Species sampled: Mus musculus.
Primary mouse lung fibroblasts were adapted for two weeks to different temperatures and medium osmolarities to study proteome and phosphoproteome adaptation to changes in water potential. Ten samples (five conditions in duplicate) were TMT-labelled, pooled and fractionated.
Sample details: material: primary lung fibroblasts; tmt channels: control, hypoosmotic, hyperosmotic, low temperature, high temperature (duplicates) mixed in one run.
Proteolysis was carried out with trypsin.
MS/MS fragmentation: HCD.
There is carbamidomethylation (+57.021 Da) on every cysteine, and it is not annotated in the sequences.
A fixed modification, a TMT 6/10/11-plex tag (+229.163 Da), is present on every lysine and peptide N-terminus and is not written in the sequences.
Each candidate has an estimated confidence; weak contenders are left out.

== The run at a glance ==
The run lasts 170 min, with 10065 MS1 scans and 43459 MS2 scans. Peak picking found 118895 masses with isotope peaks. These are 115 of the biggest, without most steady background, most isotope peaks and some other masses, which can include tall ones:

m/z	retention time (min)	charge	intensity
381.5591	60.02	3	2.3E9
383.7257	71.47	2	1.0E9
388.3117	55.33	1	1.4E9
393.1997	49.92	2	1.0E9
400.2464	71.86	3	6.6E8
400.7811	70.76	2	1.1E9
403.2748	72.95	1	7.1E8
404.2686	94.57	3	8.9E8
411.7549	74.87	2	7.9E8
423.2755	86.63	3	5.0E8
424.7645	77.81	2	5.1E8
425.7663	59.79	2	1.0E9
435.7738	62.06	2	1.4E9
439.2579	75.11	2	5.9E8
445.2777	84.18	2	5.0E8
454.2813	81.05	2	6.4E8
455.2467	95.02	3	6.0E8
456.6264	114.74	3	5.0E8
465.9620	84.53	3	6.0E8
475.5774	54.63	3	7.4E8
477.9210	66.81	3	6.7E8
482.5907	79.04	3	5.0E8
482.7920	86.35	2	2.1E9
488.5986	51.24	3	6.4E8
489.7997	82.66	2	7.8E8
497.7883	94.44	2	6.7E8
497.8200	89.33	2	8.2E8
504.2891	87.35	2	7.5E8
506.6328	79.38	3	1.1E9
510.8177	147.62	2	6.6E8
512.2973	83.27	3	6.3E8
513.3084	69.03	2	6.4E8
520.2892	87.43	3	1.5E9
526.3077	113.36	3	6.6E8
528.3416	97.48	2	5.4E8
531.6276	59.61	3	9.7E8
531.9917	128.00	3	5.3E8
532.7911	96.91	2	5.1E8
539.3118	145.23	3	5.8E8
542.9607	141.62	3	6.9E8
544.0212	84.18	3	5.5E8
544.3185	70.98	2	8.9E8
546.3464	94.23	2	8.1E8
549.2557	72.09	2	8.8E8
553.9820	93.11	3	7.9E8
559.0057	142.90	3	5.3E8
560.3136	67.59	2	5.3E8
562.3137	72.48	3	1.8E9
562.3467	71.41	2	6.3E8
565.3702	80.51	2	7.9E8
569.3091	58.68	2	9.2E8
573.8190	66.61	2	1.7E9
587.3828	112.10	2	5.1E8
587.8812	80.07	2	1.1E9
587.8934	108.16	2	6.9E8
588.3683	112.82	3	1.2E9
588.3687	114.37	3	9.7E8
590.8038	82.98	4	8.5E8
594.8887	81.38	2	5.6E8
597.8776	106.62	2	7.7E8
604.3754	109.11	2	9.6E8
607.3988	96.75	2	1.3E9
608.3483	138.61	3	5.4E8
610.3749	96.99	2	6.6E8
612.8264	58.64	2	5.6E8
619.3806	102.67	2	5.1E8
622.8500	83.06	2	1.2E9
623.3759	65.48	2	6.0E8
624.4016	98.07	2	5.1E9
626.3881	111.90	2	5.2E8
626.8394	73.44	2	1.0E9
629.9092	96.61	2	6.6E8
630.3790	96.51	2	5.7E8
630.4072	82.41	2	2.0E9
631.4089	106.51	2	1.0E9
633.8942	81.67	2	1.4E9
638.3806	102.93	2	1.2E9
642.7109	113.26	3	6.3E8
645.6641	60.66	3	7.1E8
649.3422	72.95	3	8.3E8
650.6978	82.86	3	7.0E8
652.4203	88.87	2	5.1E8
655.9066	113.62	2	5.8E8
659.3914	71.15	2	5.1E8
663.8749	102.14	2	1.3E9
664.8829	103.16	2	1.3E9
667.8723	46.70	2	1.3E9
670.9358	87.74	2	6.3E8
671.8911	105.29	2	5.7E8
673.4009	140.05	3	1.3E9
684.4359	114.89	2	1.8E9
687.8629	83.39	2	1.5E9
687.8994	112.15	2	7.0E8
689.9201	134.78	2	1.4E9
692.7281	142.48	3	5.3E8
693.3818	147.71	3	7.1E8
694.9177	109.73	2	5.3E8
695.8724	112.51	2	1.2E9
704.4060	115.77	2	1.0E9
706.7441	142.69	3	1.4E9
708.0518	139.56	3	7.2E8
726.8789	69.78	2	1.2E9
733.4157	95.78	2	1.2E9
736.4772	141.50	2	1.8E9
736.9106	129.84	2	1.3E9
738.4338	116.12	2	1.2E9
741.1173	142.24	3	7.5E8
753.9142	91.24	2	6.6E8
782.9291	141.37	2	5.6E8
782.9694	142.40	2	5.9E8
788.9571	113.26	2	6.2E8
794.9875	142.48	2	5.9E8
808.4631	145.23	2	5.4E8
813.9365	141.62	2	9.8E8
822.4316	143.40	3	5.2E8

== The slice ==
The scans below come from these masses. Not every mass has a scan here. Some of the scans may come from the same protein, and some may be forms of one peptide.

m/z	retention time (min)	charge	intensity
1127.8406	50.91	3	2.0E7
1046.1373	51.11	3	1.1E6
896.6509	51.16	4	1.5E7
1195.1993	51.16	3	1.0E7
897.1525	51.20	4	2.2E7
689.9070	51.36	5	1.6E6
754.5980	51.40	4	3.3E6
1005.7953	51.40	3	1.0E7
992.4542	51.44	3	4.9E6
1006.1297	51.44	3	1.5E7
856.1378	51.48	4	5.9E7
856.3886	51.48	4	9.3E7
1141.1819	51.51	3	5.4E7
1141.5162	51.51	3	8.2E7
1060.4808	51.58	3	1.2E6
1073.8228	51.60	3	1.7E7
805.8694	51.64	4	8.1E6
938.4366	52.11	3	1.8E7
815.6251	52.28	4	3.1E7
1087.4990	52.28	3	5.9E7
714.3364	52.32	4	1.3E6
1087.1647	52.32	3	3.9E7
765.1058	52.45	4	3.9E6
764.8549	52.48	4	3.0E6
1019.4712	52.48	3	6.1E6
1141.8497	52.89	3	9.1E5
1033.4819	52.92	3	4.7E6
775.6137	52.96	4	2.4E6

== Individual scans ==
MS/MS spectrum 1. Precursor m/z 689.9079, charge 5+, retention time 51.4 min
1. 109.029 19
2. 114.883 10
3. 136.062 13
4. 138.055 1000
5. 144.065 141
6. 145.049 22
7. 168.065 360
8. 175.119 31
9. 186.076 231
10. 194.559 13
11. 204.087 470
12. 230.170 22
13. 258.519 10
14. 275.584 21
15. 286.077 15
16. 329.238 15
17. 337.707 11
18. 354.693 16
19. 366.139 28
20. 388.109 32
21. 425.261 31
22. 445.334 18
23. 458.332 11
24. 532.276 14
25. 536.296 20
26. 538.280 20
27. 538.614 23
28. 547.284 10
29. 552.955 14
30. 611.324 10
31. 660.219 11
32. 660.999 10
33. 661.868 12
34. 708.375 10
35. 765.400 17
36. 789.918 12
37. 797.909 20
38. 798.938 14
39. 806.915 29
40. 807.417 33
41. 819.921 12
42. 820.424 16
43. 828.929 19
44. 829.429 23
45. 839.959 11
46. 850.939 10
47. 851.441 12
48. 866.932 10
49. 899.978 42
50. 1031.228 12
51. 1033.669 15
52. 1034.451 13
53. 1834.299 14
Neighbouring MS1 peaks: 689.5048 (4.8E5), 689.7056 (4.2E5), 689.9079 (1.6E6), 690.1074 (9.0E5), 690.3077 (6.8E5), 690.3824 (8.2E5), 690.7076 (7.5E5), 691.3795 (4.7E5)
Fragment ions: no ion series assigned
Candidate peptides: no reliable match

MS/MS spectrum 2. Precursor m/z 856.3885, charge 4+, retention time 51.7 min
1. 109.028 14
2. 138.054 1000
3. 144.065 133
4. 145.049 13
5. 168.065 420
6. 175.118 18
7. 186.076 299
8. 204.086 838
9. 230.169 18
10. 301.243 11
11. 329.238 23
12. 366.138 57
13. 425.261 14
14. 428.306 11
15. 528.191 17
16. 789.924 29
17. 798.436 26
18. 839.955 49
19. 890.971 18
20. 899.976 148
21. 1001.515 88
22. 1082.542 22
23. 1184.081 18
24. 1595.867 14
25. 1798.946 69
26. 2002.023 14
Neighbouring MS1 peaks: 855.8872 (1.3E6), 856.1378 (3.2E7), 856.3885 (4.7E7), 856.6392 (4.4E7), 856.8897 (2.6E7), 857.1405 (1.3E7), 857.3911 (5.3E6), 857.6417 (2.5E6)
Fragment ions: oxonium HexNAc fragment at 138.054; oxonium HexNAc at 204.086; oxonium HexNAc-2H2O at 168.065; oxonium HexNAc-H2O at 186.076; Y1^2 at 899.976; oxonium HexNAc fragment at 144.065; Y2^2 at 1001.515; Y1 at 1798.946; oxonium HexHexNAc at 366.138; Y0^2 at 798.436; b1 at 329.238; Y3^2 at 1082.542; y1 at 175.118; whole tag at 230.169; oxonium Hex2HexNAc at 528.191; y3 at 425.261; Y0 at 1595.867; Y2 at 2002.023; b2 at 428.306; a1 at 301.243
Candidate peptides:
  VVN[+1825.6610]STTGPGEHLR selected as M+1 90%

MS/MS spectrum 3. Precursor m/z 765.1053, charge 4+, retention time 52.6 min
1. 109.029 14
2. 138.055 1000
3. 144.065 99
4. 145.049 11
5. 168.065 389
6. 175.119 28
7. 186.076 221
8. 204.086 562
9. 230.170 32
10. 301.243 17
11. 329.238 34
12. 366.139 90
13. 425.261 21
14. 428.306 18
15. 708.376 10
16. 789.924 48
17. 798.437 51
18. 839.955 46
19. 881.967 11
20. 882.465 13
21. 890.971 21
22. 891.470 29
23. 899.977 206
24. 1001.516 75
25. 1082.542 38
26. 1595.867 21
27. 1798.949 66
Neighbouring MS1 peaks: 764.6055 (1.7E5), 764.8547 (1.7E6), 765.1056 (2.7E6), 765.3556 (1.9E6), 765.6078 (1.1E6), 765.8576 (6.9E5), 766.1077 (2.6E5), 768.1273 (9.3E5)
Fragment ions: oxonium HexNAc fragment at 138.055; oxonium HexNAc at 204.086; oxonium HexNAc-2H2O at 168.065; oxonium HexNAc-H2O at 186.076; Y1^2 at 899.977; oxonium HexNAc fragment at 144.065; oxonium HexHexNAc at 366.139; Y2^2 at 1001.516; Y1 at 1798.949; Y0^2 at 798.437; Y3^2 at 1082.542; b1 at 329.238; whole tag at 230.170; y1 at 175.119; Y0 at 1595.867; y3 at 425.261; b2 at 428.306; a1 at 301.243; y6 at 708.376
Candidate peptides:
  VVN[+1460.5288]STTGPGEHLR selected as M+1 90%

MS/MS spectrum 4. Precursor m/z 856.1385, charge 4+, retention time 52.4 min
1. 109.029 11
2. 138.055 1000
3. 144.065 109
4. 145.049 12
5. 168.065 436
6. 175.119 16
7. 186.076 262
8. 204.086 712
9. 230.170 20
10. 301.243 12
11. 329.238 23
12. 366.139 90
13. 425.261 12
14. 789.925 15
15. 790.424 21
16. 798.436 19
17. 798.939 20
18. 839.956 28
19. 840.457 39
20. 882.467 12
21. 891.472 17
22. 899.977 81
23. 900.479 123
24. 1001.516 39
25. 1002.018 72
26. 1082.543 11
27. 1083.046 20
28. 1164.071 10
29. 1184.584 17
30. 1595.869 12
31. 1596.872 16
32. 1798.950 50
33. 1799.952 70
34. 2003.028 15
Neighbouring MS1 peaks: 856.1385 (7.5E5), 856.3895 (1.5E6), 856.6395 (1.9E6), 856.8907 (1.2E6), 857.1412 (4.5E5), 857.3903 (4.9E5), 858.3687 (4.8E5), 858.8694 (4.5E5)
Fragment ions: oxonium HexNAc fragment at 138.055; oxonium HexNAc at 204.086; oxonium HexNAc-2H2O at 168.065; oxonium HexNAc-H2O at 186.076; Y1^2 M+1 at 900.479; oxonium HexNAc fragment at 144.065; oxonium HexHexNAc at 366.139; Y1^2 at 899.977; Y2^2 M+1 at 1002.018; Y1 M+1 at 1799.952; Y1 at 1798.950; Y2^2 at 1001.516; b1 at 329.238; Y0^2 M+1 at 798.939; Y3^2 M+1 at 1083.046; whole tag at 230.170; Y0^2 at 798.436; Y0 M+1 at 1596.872; y1 at 175.119; y3 at 425.261; Y0 at 1595.869; a1 at 301.243; Y3^2 at 1082.543
Candidate peptides:
  VVN[+1825.6610]STTGPGEHLR 90%

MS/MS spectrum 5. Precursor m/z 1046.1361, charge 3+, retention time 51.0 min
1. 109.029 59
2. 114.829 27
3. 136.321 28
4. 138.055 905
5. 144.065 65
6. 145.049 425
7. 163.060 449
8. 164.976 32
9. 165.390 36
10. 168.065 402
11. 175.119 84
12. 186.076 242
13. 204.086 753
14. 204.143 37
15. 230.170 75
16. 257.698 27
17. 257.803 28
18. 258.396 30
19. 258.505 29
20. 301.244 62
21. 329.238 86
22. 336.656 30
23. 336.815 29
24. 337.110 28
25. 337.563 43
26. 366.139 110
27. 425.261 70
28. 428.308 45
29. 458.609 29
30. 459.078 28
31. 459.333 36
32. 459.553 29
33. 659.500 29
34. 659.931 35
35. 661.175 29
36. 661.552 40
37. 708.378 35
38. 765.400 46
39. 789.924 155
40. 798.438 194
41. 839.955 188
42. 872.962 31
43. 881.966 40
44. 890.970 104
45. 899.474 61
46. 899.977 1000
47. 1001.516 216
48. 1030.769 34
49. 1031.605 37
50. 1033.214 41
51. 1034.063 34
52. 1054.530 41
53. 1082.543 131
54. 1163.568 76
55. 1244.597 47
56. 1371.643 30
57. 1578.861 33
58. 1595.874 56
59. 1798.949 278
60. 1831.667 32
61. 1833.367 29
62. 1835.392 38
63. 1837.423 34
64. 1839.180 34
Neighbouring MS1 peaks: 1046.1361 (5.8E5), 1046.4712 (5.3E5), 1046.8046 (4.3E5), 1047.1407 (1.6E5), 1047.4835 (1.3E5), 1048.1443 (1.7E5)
Fragment ions: Y1^2 at 899.977; oxonium HexNAc fragment at 138.055; oxonium HexNAc at 204.086; oxonium HexNAc-2H2O at 168.065; Y1 at 1798.949; oxonium HexNAc-H2O at 186.076; Y2^2 at 1001.516; Y0^2 at 798.438; Y3^2 at 1082.543; oxonium HexHexNAc at 366.139; b1 at 329.238; y1 at 175.119; Y4^2 at 1163.568; whole tag at 230.170; y3 at 425.261; oxonium HexNAc fragment at 144.065; a1 at 301.244; Y0 at 1595.874; Y5^2 at 1244.597; y7 at 765.400; b2 at 428.308; y10 at 1054.530; y6 at 708.378
Candidate peptides:
  VVN[+1540.5285]STTGPGEHLR 90%

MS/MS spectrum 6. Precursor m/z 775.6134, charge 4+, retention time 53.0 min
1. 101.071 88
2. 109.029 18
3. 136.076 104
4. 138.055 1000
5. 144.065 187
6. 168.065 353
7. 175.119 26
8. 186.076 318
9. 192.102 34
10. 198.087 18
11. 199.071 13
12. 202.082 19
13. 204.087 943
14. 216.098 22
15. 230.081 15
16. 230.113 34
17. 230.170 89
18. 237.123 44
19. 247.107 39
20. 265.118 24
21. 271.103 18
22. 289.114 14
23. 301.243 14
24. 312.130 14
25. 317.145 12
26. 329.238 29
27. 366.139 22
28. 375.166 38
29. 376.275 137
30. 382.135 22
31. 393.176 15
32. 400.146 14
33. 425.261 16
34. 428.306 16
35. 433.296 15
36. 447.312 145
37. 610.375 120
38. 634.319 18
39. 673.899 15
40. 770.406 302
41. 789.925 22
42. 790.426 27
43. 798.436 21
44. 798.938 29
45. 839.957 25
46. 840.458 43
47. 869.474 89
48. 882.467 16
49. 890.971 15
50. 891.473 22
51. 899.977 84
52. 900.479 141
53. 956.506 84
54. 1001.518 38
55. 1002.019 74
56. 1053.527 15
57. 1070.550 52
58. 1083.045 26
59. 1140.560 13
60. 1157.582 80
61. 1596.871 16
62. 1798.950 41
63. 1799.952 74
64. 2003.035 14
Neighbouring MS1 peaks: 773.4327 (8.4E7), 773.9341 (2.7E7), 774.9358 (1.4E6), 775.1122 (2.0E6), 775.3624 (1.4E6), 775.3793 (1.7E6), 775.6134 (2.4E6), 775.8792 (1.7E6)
Fragment ions: oxonium HexNAc fragment at 138.055; oxonium HexNAc at 204.087; oxonium HexNAc-2H2O at 168.065; oxonium HexNAc-H2O at 186.076; oxonium HexNAc fragment at 144.065; Y1^2 M+1 at 900.479; whole tag at 230.170; Y1^2 at 899.977; Y1 M+1 at 1799.952; Y2^2 M+1 at 1002.019; Y1 at 1798.950; Y2^2 at 1001.518; b1 at 329.238; Y0^2 M+1 at 798.938; y1 at 175.119; oxonium HexHexNAc at 366.139; Y0^2 at 798.436; int NS at 202.082; y12^2 at 634.319; y3 at 425.261; b2 at 428.306; a1 at 301.243
Candidate peptides:
  VVN[+1501.5553]STTGPGEHLR selected as M+2 90%

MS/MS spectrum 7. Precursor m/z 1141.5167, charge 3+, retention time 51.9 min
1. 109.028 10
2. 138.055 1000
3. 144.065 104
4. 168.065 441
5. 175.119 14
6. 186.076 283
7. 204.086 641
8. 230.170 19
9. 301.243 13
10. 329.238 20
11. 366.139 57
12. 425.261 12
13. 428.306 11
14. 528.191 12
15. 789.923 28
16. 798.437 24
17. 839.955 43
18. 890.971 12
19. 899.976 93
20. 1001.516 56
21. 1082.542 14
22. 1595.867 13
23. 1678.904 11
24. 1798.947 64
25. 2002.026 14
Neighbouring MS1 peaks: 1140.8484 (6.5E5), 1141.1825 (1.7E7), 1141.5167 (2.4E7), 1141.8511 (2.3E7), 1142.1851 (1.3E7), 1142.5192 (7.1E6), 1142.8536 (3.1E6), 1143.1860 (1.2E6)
Fragment ions: oxonium HexNAc fragment at 138.055; oxonium HexNAc at 204.086; oxonium HexNAc-2H2O at 168.065; oxonium HexNAc-H2O at 186.076; oxonium HexNAc fragment at 144.065; Y1^2 at 899.976; Y1 at 1798.947; oxonium HexHexNAc at 366.139; Y2^2 at 1001.516; Y0^2 at 798.437; b1 at 329.238; whole tag at 230.170; y1 at 175.119; Y2 at 2002.026; Y3^2 at 1082.542; a1 at 301.243; Y0 at 1595.867; y3 at 425.261; oxonium Hex2HexNAc at 528.191; b2 at 428.306
Candidate peptides:
  VVN[+1825.6610]STTGPGEHLR selected as M+1 90%

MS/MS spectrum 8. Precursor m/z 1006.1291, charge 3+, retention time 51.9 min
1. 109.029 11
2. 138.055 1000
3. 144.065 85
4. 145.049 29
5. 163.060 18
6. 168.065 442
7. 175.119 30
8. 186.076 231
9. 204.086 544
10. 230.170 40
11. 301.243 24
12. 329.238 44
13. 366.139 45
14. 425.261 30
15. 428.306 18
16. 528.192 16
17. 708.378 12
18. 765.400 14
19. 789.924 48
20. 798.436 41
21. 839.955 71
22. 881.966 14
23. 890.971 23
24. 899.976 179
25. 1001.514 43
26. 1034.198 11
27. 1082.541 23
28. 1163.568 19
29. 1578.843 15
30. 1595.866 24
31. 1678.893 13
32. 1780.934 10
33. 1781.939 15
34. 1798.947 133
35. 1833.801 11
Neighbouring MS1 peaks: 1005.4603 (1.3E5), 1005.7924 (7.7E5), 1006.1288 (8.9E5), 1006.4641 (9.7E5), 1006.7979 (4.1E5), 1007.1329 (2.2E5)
Fragment ions: oxonium HexNAc fragment at 138.055; oxonium HexNAc at 204.086; oxonium HexNAc-2H2O at 168.065; oxonium HexNAc-H2O at 186.076; Y1^2 at 899.976; Y1 at 1798.947; oxonium HexNAc fragment at 144.065; oxonium HexHexNAc at 366.139; b1 at 329.238; Y2^2 at 1001.514; Y0^2 at 798.436; whole tag at 230.170; y1 at 175.119; y3 at 425.261; a1 at 301.243; Y0 at 1595.866; Y3^2 at 1082.541; Y4^2 at 1163.568; b2 at 428.306; oxonium Hex2HexNAc at 528.192; y7 at 765.400; y6 at 708.378
Candidate peptides:
  VVN[+1419.5022]STTGPGEHLR selected as M+1 90%

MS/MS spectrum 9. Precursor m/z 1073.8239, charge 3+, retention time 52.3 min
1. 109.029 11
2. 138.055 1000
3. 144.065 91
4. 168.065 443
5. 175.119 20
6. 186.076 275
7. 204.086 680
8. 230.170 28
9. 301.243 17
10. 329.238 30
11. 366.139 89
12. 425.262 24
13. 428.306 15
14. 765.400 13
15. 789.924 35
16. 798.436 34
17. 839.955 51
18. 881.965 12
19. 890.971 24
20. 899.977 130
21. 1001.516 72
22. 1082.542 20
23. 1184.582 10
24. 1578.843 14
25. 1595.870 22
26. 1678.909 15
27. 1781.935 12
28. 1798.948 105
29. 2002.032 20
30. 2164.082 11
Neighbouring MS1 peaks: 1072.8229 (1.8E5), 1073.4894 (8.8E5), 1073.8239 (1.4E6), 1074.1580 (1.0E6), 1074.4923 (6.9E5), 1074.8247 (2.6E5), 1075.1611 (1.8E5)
Fragment ions: oxonium HexNAc fragment at 138.055; oxonium HexNAc at 204.086; oxonium HexNAc-2H2O at 168.065; oxonium HexNAc-H2O at 186.076; Y1^2 at 899.977; Y1 at 1798.948; oxonium HexNAc fragment at 144.065; oxonium HexHexNAc at 366.139; Y2^2 at 1001.516; Y0^2 at 798.436; b1 at 329.238; whole tag at 230.170; y3 at 425.262; Y0 at 1595.870; Y2 at 2002.032; Y3^2 at 1082.542; y1 at 175.119; a1 at 301.243; b2 at 428.306; y7 at 765.400; Y3 at 2164.082
Candidate peptides:
  VVN[+1622.5816]STTGPGEHLR selected as M+1 90%

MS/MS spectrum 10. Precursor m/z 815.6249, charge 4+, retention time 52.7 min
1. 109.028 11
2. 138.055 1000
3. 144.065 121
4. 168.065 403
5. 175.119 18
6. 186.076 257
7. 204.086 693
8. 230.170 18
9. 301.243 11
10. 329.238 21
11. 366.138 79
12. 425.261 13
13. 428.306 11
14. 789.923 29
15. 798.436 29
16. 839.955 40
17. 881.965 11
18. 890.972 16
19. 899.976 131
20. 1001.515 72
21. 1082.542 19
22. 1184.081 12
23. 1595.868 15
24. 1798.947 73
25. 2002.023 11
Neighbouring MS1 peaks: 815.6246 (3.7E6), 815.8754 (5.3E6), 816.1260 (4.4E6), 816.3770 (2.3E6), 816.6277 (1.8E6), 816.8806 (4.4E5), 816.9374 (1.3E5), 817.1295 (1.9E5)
Fragment ions: oxonium HexNAc fragment at 138.055; oxonium HexNAc at 204.086; oxonium HexNAc-2H2O at 168.065; oxonium HexNAc-H2O at 186.076; Y1^2 at 899.976; oxonium HexNAc fragment at 144.065; oxonium HexHexNAc at 366.138; Y1 at 1798.947; Y2^2 at 1001.515; Y0^2 at 798.436; b1 at 329.238; Y3^2 at 1082.542; y1 at 175.119; whole tag at 230.170; Y0 at 1595.868; y3 at 425.261; a1 at 301.243; b2 at 428.306; Y2 at 2002.023
Candidate peptides:
  VVN[+1663.6082]STTGPGEHLR 90%

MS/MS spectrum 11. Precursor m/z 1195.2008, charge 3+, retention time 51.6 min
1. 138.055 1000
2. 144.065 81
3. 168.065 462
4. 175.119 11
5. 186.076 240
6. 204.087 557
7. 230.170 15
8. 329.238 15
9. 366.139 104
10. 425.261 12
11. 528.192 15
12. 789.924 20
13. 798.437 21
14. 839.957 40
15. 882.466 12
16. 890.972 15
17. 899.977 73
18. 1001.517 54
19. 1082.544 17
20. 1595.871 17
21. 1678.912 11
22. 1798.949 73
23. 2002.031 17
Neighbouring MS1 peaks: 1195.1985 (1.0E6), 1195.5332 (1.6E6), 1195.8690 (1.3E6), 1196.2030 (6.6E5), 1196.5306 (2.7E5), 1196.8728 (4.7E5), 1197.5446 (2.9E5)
Fragment ions: oxonium HexNAc fragment at 138.055; oxonium HexNAc at 204.087; oxonium HexNAc-2H2O at 168.065; oxonium HexNAc-H2O at 186.076; oxonium HexHexNAc at 366.139; oxonium HexNAc fragment at 144.065; Y1^2 at 899.977; Y1 at 1798.949; Y2^2 at 1001.517; Y0^2 at 798.437; Y2 at 2002.031; Y3^2 at 1082.544; Y0 at 1595.871; oxonium Hex2HexNAc at 528.192; whole tag at 230.170; b1 at 329.238; y3 at 425.261; y1 at 175.119
Candidate peptides:
  VVN[+1987.7138]STTGPGEHLR 90%

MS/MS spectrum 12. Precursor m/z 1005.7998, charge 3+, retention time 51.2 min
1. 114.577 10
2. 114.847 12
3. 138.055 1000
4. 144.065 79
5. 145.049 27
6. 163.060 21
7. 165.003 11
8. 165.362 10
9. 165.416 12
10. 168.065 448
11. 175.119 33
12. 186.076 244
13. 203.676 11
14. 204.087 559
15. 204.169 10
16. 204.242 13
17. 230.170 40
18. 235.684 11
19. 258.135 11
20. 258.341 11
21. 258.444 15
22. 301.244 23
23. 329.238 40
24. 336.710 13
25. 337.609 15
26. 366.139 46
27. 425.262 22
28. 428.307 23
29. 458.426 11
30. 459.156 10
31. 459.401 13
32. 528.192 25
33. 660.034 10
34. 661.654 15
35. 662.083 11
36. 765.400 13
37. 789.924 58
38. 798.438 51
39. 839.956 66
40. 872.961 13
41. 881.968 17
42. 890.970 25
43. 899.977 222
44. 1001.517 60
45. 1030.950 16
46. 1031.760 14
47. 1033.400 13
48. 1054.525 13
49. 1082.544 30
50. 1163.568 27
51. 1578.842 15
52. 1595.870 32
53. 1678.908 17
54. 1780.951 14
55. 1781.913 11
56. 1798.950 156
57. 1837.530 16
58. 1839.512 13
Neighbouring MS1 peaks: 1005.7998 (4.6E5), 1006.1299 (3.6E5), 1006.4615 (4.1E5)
Fragment ions: oxonium HexNAc fragment at 138.055; oxonium HexNAc at 204.087; oxonium HexNAc-2H2O at 168.065; oxonium HexNAc-H2O at 186.076; Y1^2 at 899.977; Y1 at 1798.950; oxonium HexNAc fragment at 144.065; Y2^2 at 1001.517; Y0^2 at 798.438; oxonium HexHexNAc at 366.139; b1 at 329.238; whole tag at 230.170; y1 at 175.119; Y0 at 1595.870; Y3^2 at 1082.544; Y4^2 at 1163.568; oxonium Hex2HexNAc at 528.192; a1 at 301.244; b2 at 428.307; y3 at 425.262; y10 at 1054.525; y7 at 765.400
Candidate peptides:
  VVN[+1419.5022]STTGPGEHLR 90%

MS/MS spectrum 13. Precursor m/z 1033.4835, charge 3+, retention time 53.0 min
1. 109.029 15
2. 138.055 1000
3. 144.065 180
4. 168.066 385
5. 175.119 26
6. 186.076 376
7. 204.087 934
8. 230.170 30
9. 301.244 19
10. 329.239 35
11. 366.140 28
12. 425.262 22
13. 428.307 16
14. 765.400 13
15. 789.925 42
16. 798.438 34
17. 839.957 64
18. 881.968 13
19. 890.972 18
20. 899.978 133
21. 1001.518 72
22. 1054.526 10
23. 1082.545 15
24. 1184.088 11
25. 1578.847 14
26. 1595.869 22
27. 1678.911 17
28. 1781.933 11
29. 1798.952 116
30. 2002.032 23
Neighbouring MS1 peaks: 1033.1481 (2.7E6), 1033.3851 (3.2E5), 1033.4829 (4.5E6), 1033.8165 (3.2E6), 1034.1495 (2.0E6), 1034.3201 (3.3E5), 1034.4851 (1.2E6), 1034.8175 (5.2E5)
Fragment ions: oxonium HexNAc fragment at 138.055; oxonium HexNAc at 204.087; oxonium HexNAc-2H2O at 168.066; oxonium HexNAc-H2O at 186.076; oxonium HexNAc fragment at 144.065; Y1^2 at 899.978; Y1 at 1798.952; Y2^2 at 1001.518; b1 at 329.239; Y0^2 at 798.438; whole tag at 230.170; oxonium HexHexNAc at 366.140; y1 at 175.119; Y2 at 2002.032; y3 at 425.262; Y0 at 1595.869; a1 at 301.244; b2 at 428.307; Y3^2 at 1082.545; y7 at 765.400; y10 at 1054.526
Candidate peptides:
  VVN[+1501.5553]STTGPGEHLR selected as M+1 90%

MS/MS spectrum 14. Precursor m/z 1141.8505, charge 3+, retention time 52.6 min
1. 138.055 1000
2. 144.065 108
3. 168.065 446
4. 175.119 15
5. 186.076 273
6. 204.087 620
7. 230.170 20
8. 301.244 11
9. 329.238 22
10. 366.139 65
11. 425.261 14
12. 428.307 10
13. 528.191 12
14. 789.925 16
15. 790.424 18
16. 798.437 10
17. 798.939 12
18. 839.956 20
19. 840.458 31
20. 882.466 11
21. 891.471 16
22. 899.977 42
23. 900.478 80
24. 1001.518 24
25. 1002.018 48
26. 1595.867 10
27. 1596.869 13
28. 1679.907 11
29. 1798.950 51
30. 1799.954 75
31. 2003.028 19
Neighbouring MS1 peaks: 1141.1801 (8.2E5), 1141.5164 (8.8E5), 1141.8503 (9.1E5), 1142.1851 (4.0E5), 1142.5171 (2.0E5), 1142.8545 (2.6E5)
Fragment ions: oxonium HexNAc fragment at 138.055; oxonium HexNAc at 204.087; oxonium HexNAc-2H2O at 168.065; oxonium HexNAc-H2O at 186.076; oxonium HexNAc fragment at 144.065; Y1^2 M+1 at 900.478; Y1 M+1 at 1799.954; oxonium HexHexNAc at 366.139; Y1 at 1798.950; Y2^2 M+1 at 1002.018; Y1^2 at 899.977; Y2^2 at 1001.518; b1 at 329.238; whole tag at 230.170; y1 at 175.119; y3 at 425.261; Y0 M+1 at 1596.869; Y0^2 M+1 at 798.939; oxonium Hex2HexNAc at 528.191; a1 at 301.244; b2 at 428.307; Y0^2 at 798.437; Y0 at 1595.867
Candidate peptides:
  VVN[+1825.6610]STTGPGEHLR selected as M+2 90%

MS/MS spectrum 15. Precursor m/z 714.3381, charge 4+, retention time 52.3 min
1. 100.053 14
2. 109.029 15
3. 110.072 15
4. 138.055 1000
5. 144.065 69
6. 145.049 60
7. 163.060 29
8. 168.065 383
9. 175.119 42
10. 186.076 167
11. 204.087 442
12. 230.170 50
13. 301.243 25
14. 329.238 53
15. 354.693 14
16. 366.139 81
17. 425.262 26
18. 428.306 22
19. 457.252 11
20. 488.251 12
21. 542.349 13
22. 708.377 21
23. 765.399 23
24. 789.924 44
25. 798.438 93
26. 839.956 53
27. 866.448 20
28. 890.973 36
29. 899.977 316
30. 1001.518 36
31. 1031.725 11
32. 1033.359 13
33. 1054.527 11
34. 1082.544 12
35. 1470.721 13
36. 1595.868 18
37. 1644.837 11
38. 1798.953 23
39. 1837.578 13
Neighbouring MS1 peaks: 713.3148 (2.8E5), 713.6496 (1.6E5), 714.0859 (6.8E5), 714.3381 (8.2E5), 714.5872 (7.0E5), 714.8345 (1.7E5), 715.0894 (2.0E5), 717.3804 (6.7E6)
Fragment ions: oxonium HexNAc fragment at 138.055; oxonium HexNAc at 204.087; oxonium HexNAc-2H2O at 168.065; Y1^2 at 899.977; oxonium HexNAc-H2O at 186.076; Y0^2 at 798.438; oxonium HexHexNAc at 366.139; oxonium HexNAc fragment at 144.065; b1 at 329.238; whole tag at 230.170; y1 at 175.119; Y2^2 at 1001.518; y3 at 425.262; a1 at 301.243; y7 at 765.399; Y1 at 1798.953; b2 at 428.306; y6 at 708.377; y8 at 866.448; Y0 at 1595.868; imm. H at 110.072; y6^2 at 354.693; b3 at 542.349; Y3^2 at 1082.544; y10 at 1054.527
Candidate peptides:
  VVN[+1257.4494]STTGPGEHLR selected as M+1 90%

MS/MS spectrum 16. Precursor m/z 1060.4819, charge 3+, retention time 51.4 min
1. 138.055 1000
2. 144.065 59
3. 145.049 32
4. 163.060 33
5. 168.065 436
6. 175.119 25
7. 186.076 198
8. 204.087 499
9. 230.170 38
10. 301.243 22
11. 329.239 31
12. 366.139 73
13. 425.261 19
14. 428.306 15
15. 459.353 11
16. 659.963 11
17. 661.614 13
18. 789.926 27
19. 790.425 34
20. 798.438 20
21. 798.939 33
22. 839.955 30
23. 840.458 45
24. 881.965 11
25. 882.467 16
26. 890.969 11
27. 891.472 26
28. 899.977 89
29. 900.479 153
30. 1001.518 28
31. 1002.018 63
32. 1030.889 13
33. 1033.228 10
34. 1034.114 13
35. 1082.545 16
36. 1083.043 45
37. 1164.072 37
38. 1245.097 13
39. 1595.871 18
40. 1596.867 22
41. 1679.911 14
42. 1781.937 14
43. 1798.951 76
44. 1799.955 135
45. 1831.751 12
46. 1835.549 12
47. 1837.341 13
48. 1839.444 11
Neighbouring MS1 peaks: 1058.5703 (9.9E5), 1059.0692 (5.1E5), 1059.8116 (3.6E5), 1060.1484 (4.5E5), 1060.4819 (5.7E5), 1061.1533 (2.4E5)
Fragment ions: oxonium HexNAc fragment at 138.055; oxonium HexNAc at 204.087; oxonium HexNAc-2H2O at 168.065; oxonium HexNAc-H2O at 186.076; Y1^2 M+1 at 900.479; Y1 M+1 at 1799.955; Y1^2 at 899.977; Y1 at 1798.951; oxonium HexHexNAc at 366.139; Y2^2 M+1 at 1002.018; oxonium HexNAc fragment at 144.065; Y3^2 M+1 at 1083.043; whole tag at 230.170; Y0^2 M+1 at 798.939; b1 at 329.239; Y2^2 at 1001.518; y1 at 175.119; a1 at 301.243; Y0 M+1 at 1596.867; Y0^2 at 798.438; y3 at 425.261; Y0 at 1595.871; Y3^2 at 1082.545; b2 at 428.306
Candidate peptides:
  VVN[+1581.5551]STTGPGEHLR selected as M+2 90%

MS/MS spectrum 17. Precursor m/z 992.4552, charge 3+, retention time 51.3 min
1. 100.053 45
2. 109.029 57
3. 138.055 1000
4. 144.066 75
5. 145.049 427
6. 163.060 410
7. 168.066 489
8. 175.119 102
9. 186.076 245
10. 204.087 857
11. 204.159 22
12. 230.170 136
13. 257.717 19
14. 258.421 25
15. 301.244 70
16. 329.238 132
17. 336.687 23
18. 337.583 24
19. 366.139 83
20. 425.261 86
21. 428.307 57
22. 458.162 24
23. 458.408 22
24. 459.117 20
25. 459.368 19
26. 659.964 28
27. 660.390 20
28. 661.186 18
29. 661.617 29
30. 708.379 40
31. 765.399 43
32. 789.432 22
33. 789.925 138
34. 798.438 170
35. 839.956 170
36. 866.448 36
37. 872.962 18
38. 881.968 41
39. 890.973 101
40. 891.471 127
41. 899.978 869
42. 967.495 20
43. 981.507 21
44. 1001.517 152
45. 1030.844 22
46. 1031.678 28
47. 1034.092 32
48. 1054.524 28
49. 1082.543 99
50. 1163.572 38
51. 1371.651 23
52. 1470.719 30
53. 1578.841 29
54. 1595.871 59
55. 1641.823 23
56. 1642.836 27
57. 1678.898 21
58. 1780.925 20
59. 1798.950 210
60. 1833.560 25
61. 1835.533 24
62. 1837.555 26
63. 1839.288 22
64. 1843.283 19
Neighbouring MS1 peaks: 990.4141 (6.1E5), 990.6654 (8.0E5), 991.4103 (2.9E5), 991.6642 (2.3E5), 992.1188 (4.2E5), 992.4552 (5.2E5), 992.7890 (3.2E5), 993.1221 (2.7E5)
Fragment ions: oxonium HexNAc fragment at 138.055; Y1^2 at 899.978; oxonium HexNAc at 204.087; oxonium HexNAc-2H2O at 168.066; oxonium HexNAc-H2O at 186.076; Y1 at 1798.950; Y0^2 at 798.438; Y2^2 at 1001.517; whole tag at 230.170; b1 at 329.238; y1 at 175.119; Y3^2 at 1082.543; y3 at 425.261; oxonium HexHexNAc at 366.139; oxonium HexNAc fragment at 144.066; a1 at 301.244; Y0 at 1595.871; b2 at 428.307; y7 at 765.399; y6 at 708.379; Y4^2 at 1163.572; y8 at 866.448; y10 at 1054.524; y9 at 967.495
Candidate peptides:
  VVN[+1378.4757]STTGPGEHLR selected as M+1 90%

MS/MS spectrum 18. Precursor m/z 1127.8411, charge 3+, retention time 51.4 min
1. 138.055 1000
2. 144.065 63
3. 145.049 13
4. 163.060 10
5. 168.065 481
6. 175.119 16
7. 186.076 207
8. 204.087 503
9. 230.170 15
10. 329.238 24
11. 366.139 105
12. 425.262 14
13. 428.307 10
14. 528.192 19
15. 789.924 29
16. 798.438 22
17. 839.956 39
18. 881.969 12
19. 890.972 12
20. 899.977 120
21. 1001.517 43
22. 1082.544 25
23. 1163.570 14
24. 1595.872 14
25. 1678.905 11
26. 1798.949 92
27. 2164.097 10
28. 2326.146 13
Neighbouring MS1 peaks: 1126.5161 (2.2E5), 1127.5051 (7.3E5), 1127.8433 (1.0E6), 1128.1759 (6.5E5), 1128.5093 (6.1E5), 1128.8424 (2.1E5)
Fragment ions: oxonium HexNAc fragment at 138.055; oxonium HexNAc at 204.087; oxonium HexNAc-2H2O at 168.065; oxonium HexNAc-H2O at 186.076; Y1^2 at 899.977; oxonium HexHexNAc at 366.139; Y1 at 1798.949; oxonium HexNAc fragment at 144.065; Y2^2 at 1001.517; Y3^2 at 1082.544; b1 at 329.238; Y0^2 at 798.438; oxonium Hex2HexNAc at 528.192; y1 at 175.119; whole tag at 230.170; Y0 at 1595.872; y3 at 425.262; Y4^2 at 1163.570; Y4 at 2326.146; b2 at 428.307; Y3 at 2164.097
Candidate peptides:
  VVN[+1784.6344]STTGPGEHLR selected as M+1 90%

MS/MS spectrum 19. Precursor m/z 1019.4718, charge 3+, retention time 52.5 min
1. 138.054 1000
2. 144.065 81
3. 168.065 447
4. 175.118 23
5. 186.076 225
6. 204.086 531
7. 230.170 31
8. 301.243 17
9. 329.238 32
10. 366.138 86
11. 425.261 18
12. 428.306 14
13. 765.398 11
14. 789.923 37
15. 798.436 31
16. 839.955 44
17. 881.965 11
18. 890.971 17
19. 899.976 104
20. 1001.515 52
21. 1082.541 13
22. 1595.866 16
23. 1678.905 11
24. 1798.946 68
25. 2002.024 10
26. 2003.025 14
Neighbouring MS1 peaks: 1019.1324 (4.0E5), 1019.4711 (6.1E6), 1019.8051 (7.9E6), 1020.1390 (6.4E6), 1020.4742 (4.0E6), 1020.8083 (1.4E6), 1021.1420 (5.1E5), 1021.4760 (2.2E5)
Fragment ions: oxonium HexNAc fragment at 138.054; oxonium HexNAc at 204.086; oxonium HexNAc-2H2O at 168.065; oxonium HexNAc-H2O at 186.076; Y1^2 at 899.976; oxonium HexHexNAc at 366.138; oxonium HexNAc fragment at 144.065; Y1 at 1798.946; Y2^2 at 1001.515; b1 at 329.238; whole tag at 230.170; Y0^2 at 798.436; y1 at 175.118; y3 at 425.261; a1 at 301.243; Y0 at 1595.866; b2 at 428.306; Y2 M+1 at 2003.025; Y3^2 at 1082.541; y7 at 765.398; Y2 at 2002.024
Candidate peptides:
  VVN[+1460.5288]STTGPGEHLR 90%

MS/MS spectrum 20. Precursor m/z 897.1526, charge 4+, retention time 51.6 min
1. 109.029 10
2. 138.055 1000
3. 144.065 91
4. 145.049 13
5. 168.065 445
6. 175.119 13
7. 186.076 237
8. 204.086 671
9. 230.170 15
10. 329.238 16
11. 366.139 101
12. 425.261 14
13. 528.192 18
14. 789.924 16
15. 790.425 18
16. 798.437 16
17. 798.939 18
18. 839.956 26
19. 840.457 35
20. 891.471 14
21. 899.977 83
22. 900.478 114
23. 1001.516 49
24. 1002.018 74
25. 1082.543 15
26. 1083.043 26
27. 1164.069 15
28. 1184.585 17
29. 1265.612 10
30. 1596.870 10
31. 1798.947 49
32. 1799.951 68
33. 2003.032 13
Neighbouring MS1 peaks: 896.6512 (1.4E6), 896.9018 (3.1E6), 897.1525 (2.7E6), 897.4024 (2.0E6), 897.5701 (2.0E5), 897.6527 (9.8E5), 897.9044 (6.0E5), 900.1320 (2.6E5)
Fragment ions: oxonium HexNAc fragment at 138.055; oxonium HexNAc at 204.086; oxonium HexNAc-2H2O at 168.065; oxonium HexNAc-H2O at 186.076; Y1^2 M+1 at 900.478; oxonium HexHexNAc at 366.139; oxonium HexNAc fragment at 144.065; Y1^2 at 899.977; Y2^2 M+1 at 1002.018; Y1 M+1 at 1799.951; Y1 at 1798.947; Y2^2 at 1001.516; Y3^2 M+1 at 1083.043; Y0^2 M+1 at 798.939; oxonium Hex2HexNAc at 528.192; b1 at 329.238; Y0^2 at 798.437; whole tag at 230.170; Y3^2 at 1082.543; y3 at 425.261; y1 at 175.119
Candidate peptides:
  VVN[+1987.7138]STTGPGEHLR selected as M+2 90%

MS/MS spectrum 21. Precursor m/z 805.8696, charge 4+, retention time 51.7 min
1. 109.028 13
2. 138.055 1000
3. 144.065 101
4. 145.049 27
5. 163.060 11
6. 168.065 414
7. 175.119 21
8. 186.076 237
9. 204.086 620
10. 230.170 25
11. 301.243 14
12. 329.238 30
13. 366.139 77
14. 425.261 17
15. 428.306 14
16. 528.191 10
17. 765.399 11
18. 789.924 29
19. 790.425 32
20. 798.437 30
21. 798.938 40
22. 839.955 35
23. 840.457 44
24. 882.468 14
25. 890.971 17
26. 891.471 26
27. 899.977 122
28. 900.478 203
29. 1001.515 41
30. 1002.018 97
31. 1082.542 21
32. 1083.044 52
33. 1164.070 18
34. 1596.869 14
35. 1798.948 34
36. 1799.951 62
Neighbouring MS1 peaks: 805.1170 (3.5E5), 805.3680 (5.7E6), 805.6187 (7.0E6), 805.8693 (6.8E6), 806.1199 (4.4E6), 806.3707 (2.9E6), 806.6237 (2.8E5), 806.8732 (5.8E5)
Fragment ions: oxonium HexNAc fragment at 138.055; oxonium HexNAc at 204.086; oxonium HexNAc-2H2O at 168.065; oxonium HexNAc-H2O at 186.076; Y1^2 M+1 at 900.478; Y1^2 at 899.977; oxonium HexNAc fragment at 144.065; Y2^2 M+1 at 1002.018; oxonium HexHexNAc at 366.139; Y1 M+1 at 1799.951; Y3^2 M+1 at 1083.044; Y2^2 at 1001.515; Y0^2 M+1 at 798.938; Y1 at 1798.948; Y0^2 at 798.437; b1 at 329.238; whole tag at 230.170; y1 at 175.119; Y3^2 at 1082.542; y3 at 425.261; b2 at 428.306; a1 at 301.243; y7 at 765.399; oxonium Hex2HexNAc at 528.191
Candidate peptides:
  VVN[+1622.5816]STTGPGEHLR selected as M+2 90%

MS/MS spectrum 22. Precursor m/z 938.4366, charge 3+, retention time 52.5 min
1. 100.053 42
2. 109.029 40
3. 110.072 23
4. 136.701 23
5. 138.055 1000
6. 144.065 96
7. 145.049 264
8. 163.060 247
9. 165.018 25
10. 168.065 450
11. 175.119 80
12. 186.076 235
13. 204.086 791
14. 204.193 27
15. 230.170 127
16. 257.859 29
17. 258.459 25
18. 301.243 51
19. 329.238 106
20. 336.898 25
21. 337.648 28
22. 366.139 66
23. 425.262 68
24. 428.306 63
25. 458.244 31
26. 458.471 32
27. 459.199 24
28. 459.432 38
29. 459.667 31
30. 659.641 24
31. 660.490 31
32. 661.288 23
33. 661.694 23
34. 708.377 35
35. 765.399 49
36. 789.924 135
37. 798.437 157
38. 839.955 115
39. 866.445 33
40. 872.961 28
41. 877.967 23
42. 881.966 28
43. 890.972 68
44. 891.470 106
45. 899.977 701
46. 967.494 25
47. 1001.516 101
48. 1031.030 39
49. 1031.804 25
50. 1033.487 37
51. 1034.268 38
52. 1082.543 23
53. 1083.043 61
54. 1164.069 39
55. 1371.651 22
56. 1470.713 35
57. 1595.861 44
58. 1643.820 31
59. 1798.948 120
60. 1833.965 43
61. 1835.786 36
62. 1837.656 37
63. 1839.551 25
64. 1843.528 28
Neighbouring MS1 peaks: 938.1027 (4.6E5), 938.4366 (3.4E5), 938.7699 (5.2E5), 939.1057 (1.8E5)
Fragment ions: oxonium HexNAc fragment at 138.055; oxonium HexNAc at 204.086; Y1^2 at 899.977; oxonium HexNAc-2H2O at 168.065; oxonium HexNAc-H2O at 186.076; Y0^2 at 798.437; whole tag at 230.170; Y1 at 1798.948; b1 at 329.238; Y2^2 at 1001.516; oxonium HexNAc fragment at 144.065; y1 at 175.119; y3 at 425.262; oxonium HexHexNAc at 366.139; b2 at 428.306; Y3^2 M+1 at 1083.043; a1 at 301.243; y7 at 765.399; Y0 at 1595.861; y6 at 708.377; y8 at 866.445; y9 at 967.494; imm. H at 110.072; Y3^2 at 1082.543
Candidate peptides:
  VVN[+1216.4229]STTGPGEHLR selected as M+1 90%

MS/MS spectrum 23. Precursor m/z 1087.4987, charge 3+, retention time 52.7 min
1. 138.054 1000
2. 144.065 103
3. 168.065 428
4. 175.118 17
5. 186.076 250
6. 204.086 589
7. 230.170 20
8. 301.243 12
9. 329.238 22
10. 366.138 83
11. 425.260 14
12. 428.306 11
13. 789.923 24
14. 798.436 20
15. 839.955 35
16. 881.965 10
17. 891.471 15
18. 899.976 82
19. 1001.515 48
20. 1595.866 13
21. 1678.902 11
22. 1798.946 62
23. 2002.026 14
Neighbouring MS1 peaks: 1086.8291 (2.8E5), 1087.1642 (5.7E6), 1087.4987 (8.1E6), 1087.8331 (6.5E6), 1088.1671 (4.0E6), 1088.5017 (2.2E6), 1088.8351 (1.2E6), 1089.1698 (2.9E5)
Fragment ions: oxonium HexNAc fragment at 138.054; oxonium HexNAc at 204.086; oxonium HexNAc-2H2O at 168.065; oxonium HexNAc-H2O at 186.076; oxonium HexNAc fragment at 144.065; oxonium HexHexNAc at 366.138; Y1^2 at 899.976; Y1 at 1798.946; Y2^2 at 1001.515; b1 at 329.238; Y0^2 at 798.436; whole tag at 230.170; y1 at 175.118; y3 at 425.260; Y2 at 2002.026; Y0 at 1595.866; a1 at 301.243; b2 at 428.306
Candidate peptides:
  VVN[+1663.6082]STTGPGEHLR selected as M+1 90%

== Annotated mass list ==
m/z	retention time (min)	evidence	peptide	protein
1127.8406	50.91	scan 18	VVN[+1784.6344]STTGPGEHLR selected as M+1	Thbs1
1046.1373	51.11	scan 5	VVN[+1540.5285]STTGPGEHLR	Thbs1
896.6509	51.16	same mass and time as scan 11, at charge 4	VVN[+1987.7138]STTGPGEHLR	Thbs1
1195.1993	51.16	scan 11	VVN[+1987.7138]STTGPGEHLR	Thbs1
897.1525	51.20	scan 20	VVN[+1987.7138]STTGPGEHLR selected as M+2	Thbs1
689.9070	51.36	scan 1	unknown	-
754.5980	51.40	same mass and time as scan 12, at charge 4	VVN[+1419.5022]STTGPGEHLR	Thbs1
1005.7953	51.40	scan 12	VVN[+1419.5022]STTGPGEHLR	Thbs1
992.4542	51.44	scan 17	VVN[+1378.4757]STTGPGEHLR selected as M+1	Thbs1
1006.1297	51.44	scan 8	VVN[+1419.5022]STTGPGEHLR selected as M+1	Thbs1
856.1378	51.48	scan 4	VVN[+1825.6610]STTGPGEHLR	Thbs1
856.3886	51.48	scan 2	VVN[+1825.6610]STTGPGEHLR selected as M+1	Thbs1
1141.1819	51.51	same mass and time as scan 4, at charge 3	VVN[+1825.6610]STTGPGEHLR	Thbs1
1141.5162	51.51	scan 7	VVN[+1825.6610]STTGPGEHLR selected as M+1	Thbs1
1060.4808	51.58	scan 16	VVN[+1581.5551]STTGPGEHLR selected as M+2	Thbs1
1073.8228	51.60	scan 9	VVN[+1622.5816]STTGPGEHLR selected as M+1	Thbs1
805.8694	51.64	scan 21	VVN[+1622.5816]STTGPGEHLR selected as M+2	Thbs1
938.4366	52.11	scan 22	VVN[+1216.4229]STTGPGEHLR selected as M+1	Thbs1
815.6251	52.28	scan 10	VVN[+1663.6082]STTGPGEHLR	Thbs1
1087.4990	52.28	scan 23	VVN[+1663.6082]STTGPGEHLR selected as M+1	Thbs1
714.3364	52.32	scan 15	VVN[+1257.4494]STTGPGEHLR selected as M+1	Thbs1
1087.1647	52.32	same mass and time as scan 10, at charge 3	VVN[+1663.6082]STTGPGEHLR	Thbs1
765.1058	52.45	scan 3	VVN[+1460.5288]STTGPGEHLR selected as M+1	Thbs1
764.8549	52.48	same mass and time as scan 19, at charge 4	VVN[+1460.5288]STTGPGEHLR	Thbs1
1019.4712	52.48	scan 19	VVN[+1460.5288]STTGPGEHLR	Thbs1
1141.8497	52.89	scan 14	VVN[+1825.6610]STTGPGEHLR selected as M+2	Thbs1
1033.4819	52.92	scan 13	VVN[+1501.5553]STTGPGEHLR selected as M+1	Thbs1
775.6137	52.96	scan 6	VVN[+1501.5553]STTGPGEHLR selected as M+2	Thbs1